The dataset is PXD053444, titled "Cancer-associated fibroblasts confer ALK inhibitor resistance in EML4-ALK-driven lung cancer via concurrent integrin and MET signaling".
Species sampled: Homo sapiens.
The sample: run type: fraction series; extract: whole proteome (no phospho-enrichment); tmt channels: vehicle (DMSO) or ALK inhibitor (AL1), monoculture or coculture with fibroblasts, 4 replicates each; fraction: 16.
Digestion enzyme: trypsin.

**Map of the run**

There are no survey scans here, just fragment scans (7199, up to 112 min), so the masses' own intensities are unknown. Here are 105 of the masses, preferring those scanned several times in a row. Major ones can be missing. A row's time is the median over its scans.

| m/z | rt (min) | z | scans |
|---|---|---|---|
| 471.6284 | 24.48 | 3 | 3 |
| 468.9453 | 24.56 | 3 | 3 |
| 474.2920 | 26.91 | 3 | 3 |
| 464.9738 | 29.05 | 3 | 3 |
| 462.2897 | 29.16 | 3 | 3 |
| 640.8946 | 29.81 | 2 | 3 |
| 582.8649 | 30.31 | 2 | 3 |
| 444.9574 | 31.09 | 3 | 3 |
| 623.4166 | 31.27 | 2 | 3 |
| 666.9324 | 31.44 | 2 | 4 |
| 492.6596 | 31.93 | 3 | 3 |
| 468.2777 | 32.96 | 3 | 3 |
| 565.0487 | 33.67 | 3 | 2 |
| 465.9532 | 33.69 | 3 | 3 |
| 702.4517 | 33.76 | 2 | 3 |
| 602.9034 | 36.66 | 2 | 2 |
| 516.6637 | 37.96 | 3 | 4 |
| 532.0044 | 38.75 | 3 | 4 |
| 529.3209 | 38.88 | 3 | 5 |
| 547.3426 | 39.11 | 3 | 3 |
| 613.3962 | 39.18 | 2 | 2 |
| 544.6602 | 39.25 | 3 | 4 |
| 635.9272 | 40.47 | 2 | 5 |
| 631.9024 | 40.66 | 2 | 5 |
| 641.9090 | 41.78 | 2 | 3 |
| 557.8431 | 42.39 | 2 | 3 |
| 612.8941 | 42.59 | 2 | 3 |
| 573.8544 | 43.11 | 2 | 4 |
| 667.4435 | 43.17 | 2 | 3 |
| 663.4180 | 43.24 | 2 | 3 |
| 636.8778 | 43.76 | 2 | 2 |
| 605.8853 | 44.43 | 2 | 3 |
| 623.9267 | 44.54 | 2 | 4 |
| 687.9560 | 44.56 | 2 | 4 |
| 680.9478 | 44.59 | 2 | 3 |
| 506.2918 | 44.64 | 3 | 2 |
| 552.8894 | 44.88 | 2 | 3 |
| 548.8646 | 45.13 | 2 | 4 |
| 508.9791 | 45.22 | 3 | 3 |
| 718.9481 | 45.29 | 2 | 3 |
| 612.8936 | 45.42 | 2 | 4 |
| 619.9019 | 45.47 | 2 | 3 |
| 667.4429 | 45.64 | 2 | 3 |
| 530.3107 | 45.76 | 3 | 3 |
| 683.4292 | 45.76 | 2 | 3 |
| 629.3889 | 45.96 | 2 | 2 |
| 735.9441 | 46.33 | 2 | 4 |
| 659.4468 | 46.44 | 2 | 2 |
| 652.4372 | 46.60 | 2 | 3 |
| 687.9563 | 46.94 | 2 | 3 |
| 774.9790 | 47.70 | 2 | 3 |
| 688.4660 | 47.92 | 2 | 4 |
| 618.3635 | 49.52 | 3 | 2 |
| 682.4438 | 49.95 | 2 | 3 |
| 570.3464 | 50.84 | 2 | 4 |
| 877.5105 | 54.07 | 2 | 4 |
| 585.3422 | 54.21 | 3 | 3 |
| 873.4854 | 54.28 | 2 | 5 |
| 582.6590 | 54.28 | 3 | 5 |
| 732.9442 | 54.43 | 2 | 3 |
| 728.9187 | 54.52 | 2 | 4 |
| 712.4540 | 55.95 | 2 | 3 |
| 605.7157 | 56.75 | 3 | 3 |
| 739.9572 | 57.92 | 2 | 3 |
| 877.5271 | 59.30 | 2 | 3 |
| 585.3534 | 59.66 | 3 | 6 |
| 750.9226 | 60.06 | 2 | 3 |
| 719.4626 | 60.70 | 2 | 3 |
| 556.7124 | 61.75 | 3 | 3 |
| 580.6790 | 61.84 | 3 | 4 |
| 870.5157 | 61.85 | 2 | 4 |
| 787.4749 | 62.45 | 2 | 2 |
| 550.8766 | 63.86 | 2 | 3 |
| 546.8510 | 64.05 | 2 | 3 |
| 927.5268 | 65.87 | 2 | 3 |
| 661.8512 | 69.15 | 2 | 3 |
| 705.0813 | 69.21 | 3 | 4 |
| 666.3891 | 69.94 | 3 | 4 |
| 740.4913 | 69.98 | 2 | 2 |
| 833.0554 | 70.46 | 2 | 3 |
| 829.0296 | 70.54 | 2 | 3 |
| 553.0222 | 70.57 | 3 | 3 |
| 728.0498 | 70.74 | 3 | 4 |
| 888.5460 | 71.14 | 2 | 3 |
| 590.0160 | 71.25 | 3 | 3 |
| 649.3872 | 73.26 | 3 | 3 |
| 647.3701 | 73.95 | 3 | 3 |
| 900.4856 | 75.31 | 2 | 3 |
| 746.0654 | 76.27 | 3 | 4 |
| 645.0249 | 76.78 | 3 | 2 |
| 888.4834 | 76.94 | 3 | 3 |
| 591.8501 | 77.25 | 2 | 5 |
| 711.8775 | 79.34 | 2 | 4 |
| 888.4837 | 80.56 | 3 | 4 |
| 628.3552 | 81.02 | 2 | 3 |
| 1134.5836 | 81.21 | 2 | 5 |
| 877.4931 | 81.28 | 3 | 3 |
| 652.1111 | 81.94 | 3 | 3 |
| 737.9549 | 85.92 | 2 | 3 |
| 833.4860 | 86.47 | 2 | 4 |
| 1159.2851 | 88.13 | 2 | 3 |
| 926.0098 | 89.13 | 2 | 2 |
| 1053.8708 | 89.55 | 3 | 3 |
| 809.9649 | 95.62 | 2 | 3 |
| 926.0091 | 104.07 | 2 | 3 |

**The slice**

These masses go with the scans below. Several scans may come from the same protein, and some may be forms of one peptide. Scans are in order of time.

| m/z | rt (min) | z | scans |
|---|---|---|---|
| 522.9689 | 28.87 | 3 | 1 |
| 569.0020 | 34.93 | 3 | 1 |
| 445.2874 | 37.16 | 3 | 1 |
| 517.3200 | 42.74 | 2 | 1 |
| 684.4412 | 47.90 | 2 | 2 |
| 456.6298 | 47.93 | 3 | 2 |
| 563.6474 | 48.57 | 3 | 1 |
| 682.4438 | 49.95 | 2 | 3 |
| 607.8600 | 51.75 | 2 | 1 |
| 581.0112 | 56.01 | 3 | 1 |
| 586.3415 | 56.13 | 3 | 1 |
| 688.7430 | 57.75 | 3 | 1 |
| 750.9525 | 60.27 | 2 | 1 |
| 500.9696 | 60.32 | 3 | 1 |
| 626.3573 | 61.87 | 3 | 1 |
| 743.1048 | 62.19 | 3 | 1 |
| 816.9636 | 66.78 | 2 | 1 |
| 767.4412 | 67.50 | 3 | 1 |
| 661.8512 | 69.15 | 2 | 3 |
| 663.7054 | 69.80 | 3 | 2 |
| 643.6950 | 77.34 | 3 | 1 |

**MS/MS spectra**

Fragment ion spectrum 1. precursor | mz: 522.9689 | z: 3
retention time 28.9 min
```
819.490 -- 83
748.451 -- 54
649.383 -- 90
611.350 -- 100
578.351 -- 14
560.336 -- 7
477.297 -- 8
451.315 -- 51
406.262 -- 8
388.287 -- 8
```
Peak assignments:
451.32	y1
611.35	y2
406.26	b1
477.30	b2
578.35	b3
649.38	b4
748.45	b5
819.49	b6
560.34	b3-H2O
Ranked matches:
- [TMTpro]-TATAVAHC[Carbamidomethyl]K[TMTpro] (firm, 99%)

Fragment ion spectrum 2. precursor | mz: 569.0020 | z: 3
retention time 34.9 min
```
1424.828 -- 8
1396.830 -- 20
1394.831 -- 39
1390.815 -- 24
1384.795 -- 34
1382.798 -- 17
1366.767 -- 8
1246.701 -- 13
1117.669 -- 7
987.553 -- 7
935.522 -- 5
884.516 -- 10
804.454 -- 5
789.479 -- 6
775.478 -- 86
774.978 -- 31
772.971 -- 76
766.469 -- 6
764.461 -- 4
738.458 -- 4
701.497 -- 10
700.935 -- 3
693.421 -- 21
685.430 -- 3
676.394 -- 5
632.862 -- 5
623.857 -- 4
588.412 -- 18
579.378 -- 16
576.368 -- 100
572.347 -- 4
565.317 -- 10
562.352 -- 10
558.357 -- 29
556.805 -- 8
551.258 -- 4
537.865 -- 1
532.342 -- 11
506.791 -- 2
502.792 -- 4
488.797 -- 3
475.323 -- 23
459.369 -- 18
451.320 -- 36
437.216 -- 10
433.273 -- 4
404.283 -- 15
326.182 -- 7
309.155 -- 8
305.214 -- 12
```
Peak assignments:
451.32	y1
579.38	y2
693.42	y3
935.52	y5
565.32	y7 2+
404.28	b1
475.32	b2
576.37	b3
884.52	b6
562.35	y2-NH3
676.39	y3-NH3
804.45	y4-NH3
556.81	y7-NH3 2+
558.36	b3-H2O
309.16	internal-PPN
437.22	internal-PPNQ
551.26	internal-PPNQN
305.21	whole tag
Ranked matches:
- [TMTpro]-VATPPNQNQK[TMTpro] (firm, 99%)

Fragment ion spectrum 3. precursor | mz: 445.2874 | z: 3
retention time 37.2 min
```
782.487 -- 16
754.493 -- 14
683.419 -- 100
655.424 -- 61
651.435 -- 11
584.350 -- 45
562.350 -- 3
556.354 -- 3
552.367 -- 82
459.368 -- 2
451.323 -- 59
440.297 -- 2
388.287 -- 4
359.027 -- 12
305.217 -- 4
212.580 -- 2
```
Peak assignments:
451.32	y1
552.37	y2
651.44	y3
440.30	b4
584.35	b6
683.42	b7
782.49	b8
556.35	a6
655.42	a7
754.49	a8
305.22	whole tag
Ranked matches:
- GRILSGVVTK[TMTpro] (firm, 99%)

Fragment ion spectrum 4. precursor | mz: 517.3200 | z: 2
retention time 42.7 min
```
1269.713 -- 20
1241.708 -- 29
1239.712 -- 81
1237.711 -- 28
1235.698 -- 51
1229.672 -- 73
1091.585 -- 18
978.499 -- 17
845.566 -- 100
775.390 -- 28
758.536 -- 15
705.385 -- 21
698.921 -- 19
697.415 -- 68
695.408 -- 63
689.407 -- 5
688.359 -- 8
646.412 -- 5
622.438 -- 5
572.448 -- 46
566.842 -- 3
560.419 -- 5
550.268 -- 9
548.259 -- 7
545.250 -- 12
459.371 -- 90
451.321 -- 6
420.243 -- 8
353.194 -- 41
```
Peak assignments: no assignments
Ranked matches: no reliable match

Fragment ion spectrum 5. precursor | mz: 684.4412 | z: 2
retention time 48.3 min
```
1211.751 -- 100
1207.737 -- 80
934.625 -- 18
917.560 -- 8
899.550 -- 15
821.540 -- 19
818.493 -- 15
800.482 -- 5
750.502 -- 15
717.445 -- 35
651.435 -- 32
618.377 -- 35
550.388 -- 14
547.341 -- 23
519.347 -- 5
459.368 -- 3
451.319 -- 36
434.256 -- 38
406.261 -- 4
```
Peak assignments:
451.32	y1
550.39	y2
651.44	y3
750.50	y4
821.54	y5
934.63	y6
434.26	b1
547.34	b2
618.38	b3
717.45	b4
818.49	b5
917.56	b6
800.48	b5-H2O
899.55	b6-H2O
406.26	a1
519.35	a2
Ranked matches:
- [TMTpro]-EIAVTVK[TMTpro] (firm, 99%)

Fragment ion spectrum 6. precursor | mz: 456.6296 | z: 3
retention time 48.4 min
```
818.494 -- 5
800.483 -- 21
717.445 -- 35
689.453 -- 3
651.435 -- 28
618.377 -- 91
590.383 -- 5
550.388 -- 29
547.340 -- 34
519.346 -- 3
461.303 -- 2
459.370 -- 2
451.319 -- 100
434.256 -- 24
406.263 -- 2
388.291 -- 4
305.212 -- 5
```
Same neutral mass as scan 5, in a different charge state and at about the same time. Shared peaks include scan 5's b1, b2, b3, b4, b5, y1, y2 and y3.
Peak assignments:
451.32	y1
550.39	y2
651.44	y3
434.26	b1
547.34	b2
618.38	b3
717.45	b4
818.49	b5
800.48	b5-H2O
406.26	a1
519.35	a2
590.38	a3
689.45	a4
305.21	whole tag
Ranked matches:
- [TMTpro]-EIAVTVK[TMTpro] (firm, 99%)

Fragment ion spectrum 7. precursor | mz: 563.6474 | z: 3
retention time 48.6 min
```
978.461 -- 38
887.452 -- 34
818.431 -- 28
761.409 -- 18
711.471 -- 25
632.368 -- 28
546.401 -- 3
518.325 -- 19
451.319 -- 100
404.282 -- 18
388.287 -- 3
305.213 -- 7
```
Peak assignments:
451.32	y1
711.47	y3
404.28	b1
518.33	b2
632.37	b3
761.41	b4
818.43	b5
978.46	b6
305.21	whole tag
Ranked matches:
- [TMTpro]-VNNEGC[Carbamidomethyl]FIK[TMTpro] (firm, 99%)

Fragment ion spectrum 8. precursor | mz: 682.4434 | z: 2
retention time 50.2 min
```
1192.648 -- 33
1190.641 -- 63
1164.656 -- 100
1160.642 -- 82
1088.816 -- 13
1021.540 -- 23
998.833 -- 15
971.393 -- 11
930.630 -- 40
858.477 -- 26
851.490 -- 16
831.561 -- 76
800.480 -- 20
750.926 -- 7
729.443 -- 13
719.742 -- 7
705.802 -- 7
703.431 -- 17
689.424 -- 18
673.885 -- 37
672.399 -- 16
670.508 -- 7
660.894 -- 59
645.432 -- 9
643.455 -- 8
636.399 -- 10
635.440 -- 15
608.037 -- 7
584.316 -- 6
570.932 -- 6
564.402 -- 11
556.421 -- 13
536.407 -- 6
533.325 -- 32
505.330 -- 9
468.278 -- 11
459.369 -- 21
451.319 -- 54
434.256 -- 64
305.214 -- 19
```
Peak assignments:
451.32	y1
564.40	y2
635.44	y3
831.56	y5
930.63	y6
434.26	b1
533.33	b2
729.44	b4
800.48	b5
505.33	a2
305.21	whole tag
Ranked matches:
- [TMTpro]-EVPVAIK[TMTpro] (good, 95%)

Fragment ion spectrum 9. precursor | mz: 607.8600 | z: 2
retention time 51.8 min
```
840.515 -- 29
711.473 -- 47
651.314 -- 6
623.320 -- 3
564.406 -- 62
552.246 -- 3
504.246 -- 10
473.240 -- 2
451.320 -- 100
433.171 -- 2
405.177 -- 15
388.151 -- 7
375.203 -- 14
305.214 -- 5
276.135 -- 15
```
Peak assignments:
451.32	y1
564.41	y2
711.47	y3
840.52	y4
375.20	b3
504.25	b4
651.31	b5
623.32	a5
276.14	internal-FQ
405.18	internal-FQE
552.25	internal-FQEF
305.21	whole tag
Ranked matches:
- VFQEFIK[TMTpro] (firm, 98%)

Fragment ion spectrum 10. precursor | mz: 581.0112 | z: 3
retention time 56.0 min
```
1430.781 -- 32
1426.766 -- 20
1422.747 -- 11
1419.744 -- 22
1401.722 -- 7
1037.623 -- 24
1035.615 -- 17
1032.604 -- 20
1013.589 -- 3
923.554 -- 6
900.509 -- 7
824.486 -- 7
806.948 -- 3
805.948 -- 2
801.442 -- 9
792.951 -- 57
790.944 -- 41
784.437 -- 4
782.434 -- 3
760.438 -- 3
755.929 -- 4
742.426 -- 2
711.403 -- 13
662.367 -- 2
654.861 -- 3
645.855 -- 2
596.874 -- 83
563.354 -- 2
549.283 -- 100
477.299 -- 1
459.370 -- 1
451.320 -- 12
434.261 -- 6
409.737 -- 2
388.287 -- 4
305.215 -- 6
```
Peak assignments:
451.32	y1
711.40	y3
824.49	y4
923.55	y5
596.87	y7 2+
434.26	b1
549.28	b2
662.37	b3
409.74	b4 2+
645.86	b8 2+
801.44	b4-NH3
900.51	b5-NH3
1013.59	b6-NH3
305.22	whole tag
Ranked matches:
- [TMTpro]-EDLRVLMEK[TMTpro] (firm, 99%)

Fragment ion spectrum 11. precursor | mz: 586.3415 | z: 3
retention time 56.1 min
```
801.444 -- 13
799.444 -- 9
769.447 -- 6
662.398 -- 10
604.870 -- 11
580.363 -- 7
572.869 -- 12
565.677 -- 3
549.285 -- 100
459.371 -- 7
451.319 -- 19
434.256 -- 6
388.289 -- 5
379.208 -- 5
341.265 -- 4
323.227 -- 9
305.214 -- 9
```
Relative to scan 10, this peptide measures about 15.99 Da heavier. Shared peaks include that scan's b1, b2 and y1. Moved by the same mass, divided by the ion's charge: that scan's y7 2+ to 604.87.
Peak assignments:
451.32	y1
580.36	y2
604.87	y7 2+
434.26	b1
549.29	b2
572.87	y7-CH4SO 2+
801.44	b4-NH3
305.21	whole tag
Ranked matches:
- [TMTpro]-EDLRVLM[Oxidation]EK[TMTpro] (firm, 98%)

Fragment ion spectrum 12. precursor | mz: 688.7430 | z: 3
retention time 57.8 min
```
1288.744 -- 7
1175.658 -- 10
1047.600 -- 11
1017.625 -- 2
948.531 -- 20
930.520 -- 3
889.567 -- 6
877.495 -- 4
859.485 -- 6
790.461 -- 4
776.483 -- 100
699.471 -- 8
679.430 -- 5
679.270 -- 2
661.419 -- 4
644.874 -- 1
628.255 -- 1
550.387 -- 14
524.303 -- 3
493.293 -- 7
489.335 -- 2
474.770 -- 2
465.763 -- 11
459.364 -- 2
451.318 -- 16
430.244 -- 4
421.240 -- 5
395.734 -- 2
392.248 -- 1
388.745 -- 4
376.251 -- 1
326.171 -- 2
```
Peak assignments:
451.32	y1
550.39	y2
679.43	y3
776.48	y4
388.75	y4 2+
889.57	y5
1017.63	y6
392.25	b1
493.29	b2
790.46	b5
877.50	b6
948.53	b7
1047.60	b8
1175.66	b9
1288.74	b10
661.42	y3-H2O
859.49	b6-H2O
930.52	b7-H2O
326.17	internal-PEV
Ranked matches:
- [TMTpro]-STPVTSAVQIPEVK[TMTpro] (firm, 99%)

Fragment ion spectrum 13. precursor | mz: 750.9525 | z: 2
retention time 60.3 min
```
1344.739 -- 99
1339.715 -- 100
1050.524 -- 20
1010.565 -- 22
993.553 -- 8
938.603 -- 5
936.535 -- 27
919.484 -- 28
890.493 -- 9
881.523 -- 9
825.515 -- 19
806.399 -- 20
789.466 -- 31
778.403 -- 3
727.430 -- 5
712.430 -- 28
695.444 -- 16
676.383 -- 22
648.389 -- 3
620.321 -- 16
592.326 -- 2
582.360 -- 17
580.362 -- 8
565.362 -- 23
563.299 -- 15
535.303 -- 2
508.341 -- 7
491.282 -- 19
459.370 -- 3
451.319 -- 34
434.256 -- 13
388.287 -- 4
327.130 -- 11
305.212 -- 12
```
Peak assignments:
451.32	y1
508.34	y2
565.36	y3
712.43	y4
825.52	y5
938.60	y6
434.26	b1
563.30	b2
676.38	b3
789.47	b4
936.54	b5
993.55	b6
535.30	a2
648.39	a3
305.21	whole tag
Ranked matches:
- [TMTpro]-EELLFGGK[TMTpro] (firm, 99%)
Probable second peptide in the scan: [TMTpro]-ADEWLMK[TMTpro] (2+, m/z 750.92): y2 582.36, b3 620.32, y3 695.44, b4 806.40, y4 881.52, b5 919.48, y5 1010.57, b6 1050.52

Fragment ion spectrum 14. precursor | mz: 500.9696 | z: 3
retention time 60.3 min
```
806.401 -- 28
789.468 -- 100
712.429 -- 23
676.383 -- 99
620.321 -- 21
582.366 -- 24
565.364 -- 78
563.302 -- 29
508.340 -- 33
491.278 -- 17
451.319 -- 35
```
Same neutral mass as scan 13, at another charge and at about the same time. Shared peaks include scan 13's b2, b3, b4, y1, y2, y3 and y4.
Peak assignments:
451.32	y1
508.34	y2
565.36	y3
712.43	y4
563.30	b2
676.38	b3
789.47	b4
Ranked matches:
- [TMTpro]-EELLFGGK[TMTpro] (firm, 99%)

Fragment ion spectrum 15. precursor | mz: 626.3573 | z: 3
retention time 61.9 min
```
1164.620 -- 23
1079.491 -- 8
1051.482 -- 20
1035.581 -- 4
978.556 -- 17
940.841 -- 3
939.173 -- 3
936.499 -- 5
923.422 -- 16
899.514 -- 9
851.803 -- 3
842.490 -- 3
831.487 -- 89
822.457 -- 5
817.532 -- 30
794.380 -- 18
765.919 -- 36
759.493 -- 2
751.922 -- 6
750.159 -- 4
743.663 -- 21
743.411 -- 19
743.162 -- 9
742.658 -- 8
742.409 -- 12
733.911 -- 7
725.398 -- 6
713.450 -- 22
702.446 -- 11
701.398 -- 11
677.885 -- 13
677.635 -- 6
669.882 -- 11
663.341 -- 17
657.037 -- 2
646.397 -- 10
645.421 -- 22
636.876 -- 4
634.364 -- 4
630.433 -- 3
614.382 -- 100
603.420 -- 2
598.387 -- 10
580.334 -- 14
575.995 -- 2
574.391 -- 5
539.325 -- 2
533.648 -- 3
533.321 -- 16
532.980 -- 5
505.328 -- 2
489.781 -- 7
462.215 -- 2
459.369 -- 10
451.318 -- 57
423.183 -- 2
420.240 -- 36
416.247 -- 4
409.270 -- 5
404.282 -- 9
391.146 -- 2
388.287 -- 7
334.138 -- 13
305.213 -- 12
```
Peak assignments:
451.32	y1
614.38	y2
713.45	y3
842.49	y4
899.51	y5
404.28	b1
574.39	b3
645.42	b4
702.45	b5
831.49	b6
978.56	b7
1035.58	b8
1164.62	b9
334.14	internal-GEF
305.21	whole tag
Ranked matches:
- [TMTpro]-VIGAGEFGEVYK[TMTpro] (good, 90%)

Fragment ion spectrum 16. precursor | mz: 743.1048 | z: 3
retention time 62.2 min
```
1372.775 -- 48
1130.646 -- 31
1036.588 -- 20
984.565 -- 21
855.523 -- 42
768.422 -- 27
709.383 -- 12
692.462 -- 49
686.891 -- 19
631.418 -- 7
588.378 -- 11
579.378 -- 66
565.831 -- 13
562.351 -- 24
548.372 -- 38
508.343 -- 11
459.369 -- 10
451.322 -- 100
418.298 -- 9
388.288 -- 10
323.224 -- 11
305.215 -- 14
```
Peak assignments:
451.32	y1
579.38	y2
692.46	y3
855.52	y4
984.57	y5
418.30	b1
323.22	b3 2+
1130.65	b7
565.83	b7 2+
1372.78	b9
686.89	b9 2+
768.42	b10 2+
562.35	y2-NH3
305.22	whole tag
Ranked matches:
- [TMTpro]-IRAVEEQIEYLQK[TMTpro] (firm, 99%)

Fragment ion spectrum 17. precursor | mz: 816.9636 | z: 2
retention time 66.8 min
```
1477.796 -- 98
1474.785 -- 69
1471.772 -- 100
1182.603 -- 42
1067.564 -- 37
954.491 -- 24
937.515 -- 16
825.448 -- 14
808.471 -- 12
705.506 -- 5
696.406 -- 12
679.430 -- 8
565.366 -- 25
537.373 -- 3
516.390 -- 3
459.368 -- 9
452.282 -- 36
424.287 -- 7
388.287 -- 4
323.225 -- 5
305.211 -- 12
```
Peak assignments:
679.43	y3
808.47	y4
937.52	y5
452.28	b1
565.37	b2
696.41	b3
825.45	b4
954.49	b5
1182.60	b7
424.29	a1
537.37	a2
Ranked matches:
- [TMTpro]-FIMEELDK[TMTpro] (firm, 99%)

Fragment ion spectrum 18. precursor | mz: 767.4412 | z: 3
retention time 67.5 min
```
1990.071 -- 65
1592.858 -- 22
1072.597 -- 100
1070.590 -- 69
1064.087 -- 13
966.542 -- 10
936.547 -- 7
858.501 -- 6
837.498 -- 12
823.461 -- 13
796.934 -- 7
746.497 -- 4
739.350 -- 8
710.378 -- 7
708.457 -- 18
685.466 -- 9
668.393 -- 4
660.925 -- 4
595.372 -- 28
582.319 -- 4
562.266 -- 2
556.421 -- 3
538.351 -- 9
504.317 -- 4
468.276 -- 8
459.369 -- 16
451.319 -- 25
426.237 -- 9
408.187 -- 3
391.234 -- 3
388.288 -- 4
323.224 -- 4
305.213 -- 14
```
Peak assignments:
451.32	y1
538.35	y2
595.37	y3
708.46	y4
837.50	y5
966.54	y6
468.28	b1
582.32	b2
710.38	b3
823.46	b4
936.55	b5
1592.86	b10
796.93	b10 2+
305.21	whole tag
Ranked matches:
- [TMTpro]-YNQLLRIEEELGSK[TMTpro] (firm, 99%)

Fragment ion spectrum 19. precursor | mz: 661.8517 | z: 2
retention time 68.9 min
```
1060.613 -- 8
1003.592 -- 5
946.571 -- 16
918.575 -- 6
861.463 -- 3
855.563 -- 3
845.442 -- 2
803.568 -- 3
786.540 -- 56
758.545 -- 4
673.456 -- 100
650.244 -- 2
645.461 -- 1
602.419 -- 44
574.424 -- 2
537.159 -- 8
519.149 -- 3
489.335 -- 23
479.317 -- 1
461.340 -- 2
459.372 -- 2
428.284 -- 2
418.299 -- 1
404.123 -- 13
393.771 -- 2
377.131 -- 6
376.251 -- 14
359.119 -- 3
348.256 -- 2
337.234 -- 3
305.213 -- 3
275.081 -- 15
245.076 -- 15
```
Peak assignments:
377.13	y4
537.16	y5
650.24	y6
376.25	b1
489.34	b2
602.42	b3
673.46	b4
786.54	b5
946.57	b6
1003.59	b7
1060.61	b8
245.08	y2-H2O
359.12	y4-H2O
519.15	y5-H2O
348.26	a1
461.34	a2
574.42	a3
645.46	a4
758.55	a5
918.58	a6
275.08	internal-C[Carbamidomethyl]GG
404.12	internal-C[Carbamidomethyl]GGE
305.21	whole tag
Ranked matches:
- [TMTpro]-ALLALC[Carbamidomethyl]GGED (firm, 99%)

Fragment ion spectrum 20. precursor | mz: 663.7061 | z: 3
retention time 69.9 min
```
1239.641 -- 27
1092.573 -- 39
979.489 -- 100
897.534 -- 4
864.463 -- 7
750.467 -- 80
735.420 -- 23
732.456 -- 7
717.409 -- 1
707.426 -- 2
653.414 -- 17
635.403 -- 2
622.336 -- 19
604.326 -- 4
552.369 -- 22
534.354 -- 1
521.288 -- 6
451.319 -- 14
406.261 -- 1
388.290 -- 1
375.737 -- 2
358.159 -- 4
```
Peak assignments:
451.32	y1
552.37	y2
653.41	y3
750.47	y4
375.74	y4 2+
897.53	y5
406.26	b1
521.29	b2
622.34	b3
735.42	b4
864.46	b5
979.49	b6
1092.57	b7
1239.64	b8
534.35	y2-H2O
635.40	y3-H2O
732.46	y4-H2O
604.33	b3-H2O
717.41	b4-H2O
707.43	a4
358.16	internal-LED
Ranked matches:
- [TMTpro]-TDTLEDLFPTTK[TMTpro] (firm, 99%)

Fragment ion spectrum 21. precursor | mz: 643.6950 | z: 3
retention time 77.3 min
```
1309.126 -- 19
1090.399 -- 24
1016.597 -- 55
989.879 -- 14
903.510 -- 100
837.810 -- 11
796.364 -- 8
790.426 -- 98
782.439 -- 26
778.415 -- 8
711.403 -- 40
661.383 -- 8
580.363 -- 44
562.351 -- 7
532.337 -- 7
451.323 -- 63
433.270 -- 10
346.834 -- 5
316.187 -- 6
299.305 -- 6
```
Peak assignments:
451.32	y1
580.36	y2
711.40	y3
782.44	y4
433.27	b1
532.34	b2
661.38	b3
790.43	b4
903.51	b5
1016.60	b6
562.35	y2-H2O
Ranked matches:
- [TMTpro]-QVEELLMAMEK[TMTpro] (firm, 99%)

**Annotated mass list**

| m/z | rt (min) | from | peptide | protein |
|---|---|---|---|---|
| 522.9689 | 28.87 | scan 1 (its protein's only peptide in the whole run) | [TMTpro]-TATAVAHC[Carbamidomethyl]K[TMTpro] | RPS16 (rests on one peptide) |
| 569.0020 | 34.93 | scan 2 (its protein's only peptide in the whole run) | [TMTpro]-VATPPNQNQK[TMTpro] | TMEM214 (rests on one peptide) |
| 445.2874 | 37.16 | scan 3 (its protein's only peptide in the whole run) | GRILSGVVTK[TMTpro] | RPS11 (rests on one peptide) |
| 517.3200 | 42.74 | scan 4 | no label | - |
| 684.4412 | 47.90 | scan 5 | [TMTpro]-EIAVTVK[TMTpro] | CCT7 (or a close relative) |
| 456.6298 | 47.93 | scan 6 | [TMTpro]-EIAVTVK[TMTpro] | CCT7 (or a close relative) |
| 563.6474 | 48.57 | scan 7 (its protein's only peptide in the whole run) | [TMTpro]-VNNEGC[Carbamidomethyl]FIK[TMTpro] | TSPAN6 (rests on one peptide) |
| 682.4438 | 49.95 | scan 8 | [TMTpro]-EVPVAIK[TMTpro] | EPHA2 |
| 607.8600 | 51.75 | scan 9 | VFQEFIK[TMTpro] | ANXA6 |
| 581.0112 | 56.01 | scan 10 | [TMTpro]-EDLRVLMEK[TMTpro] | S100A10 |
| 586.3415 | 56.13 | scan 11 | [TMTpro]-EDLRVLM[Oxidation]EK[TMTpro] | S100A10 |
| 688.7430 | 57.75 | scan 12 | [TMTpro]-STPVTSAVQIPEVK[TMTpro] | ZFR |
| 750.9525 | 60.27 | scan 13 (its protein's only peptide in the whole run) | [TMTpro]-EELLFGGK[TMTpro] | HK2 (rests on one peptide) |
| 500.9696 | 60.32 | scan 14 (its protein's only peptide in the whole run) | [TMTpro]-EELLFGGK[TMTpro] | HK2 (rests on one peptide) |
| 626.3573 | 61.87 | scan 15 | [TMTpro]-VIGAGEFGEVYK[TMTpro] | EPHA2 (or a close relative) |
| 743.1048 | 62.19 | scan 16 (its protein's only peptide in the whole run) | [TMTpro]-IRAVEEQIEYLQK[TMTpro] | RNF20 (rests on one peptide) |
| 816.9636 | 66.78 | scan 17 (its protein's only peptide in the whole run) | [TMTpro]-FIMEELDK[TMTpro] | PANX1 (rests on one peptide) |
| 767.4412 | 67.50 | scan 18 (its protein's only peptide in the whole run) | [TMTpro]-YNQLLRIEEELGSK[TMTpro] | ENO1 (rests on one peptide) |
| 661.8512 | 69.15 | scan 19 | [TMTpro]-ALLALC[Carbamidomethyl]GGED | ANXA6 |
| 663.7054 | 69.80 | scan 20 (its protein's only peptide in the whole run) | [TMTpro]-TDTLEDLFPTTK[TMTpro] | XRCC5 (rests on one peptide) |
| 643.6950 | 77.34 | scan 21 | [TMTpro]-QVEELLMAMEK[TMTpro] | ERC1 |

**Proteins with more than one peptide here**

- Scans 8 and 15: 2 peptides of Ephrin type-A receptor 2 (EPHA2, P29317). These scans cover residues 618-629 and 640-646 of its 976 residues. 1 of the peptides could also come from a close relative.
- Scans 9 and 19: 2 peptides of Annexin A6 (ANXA6, P08133). These scans cover residues 562-568 and 664-673 of its 673 residues.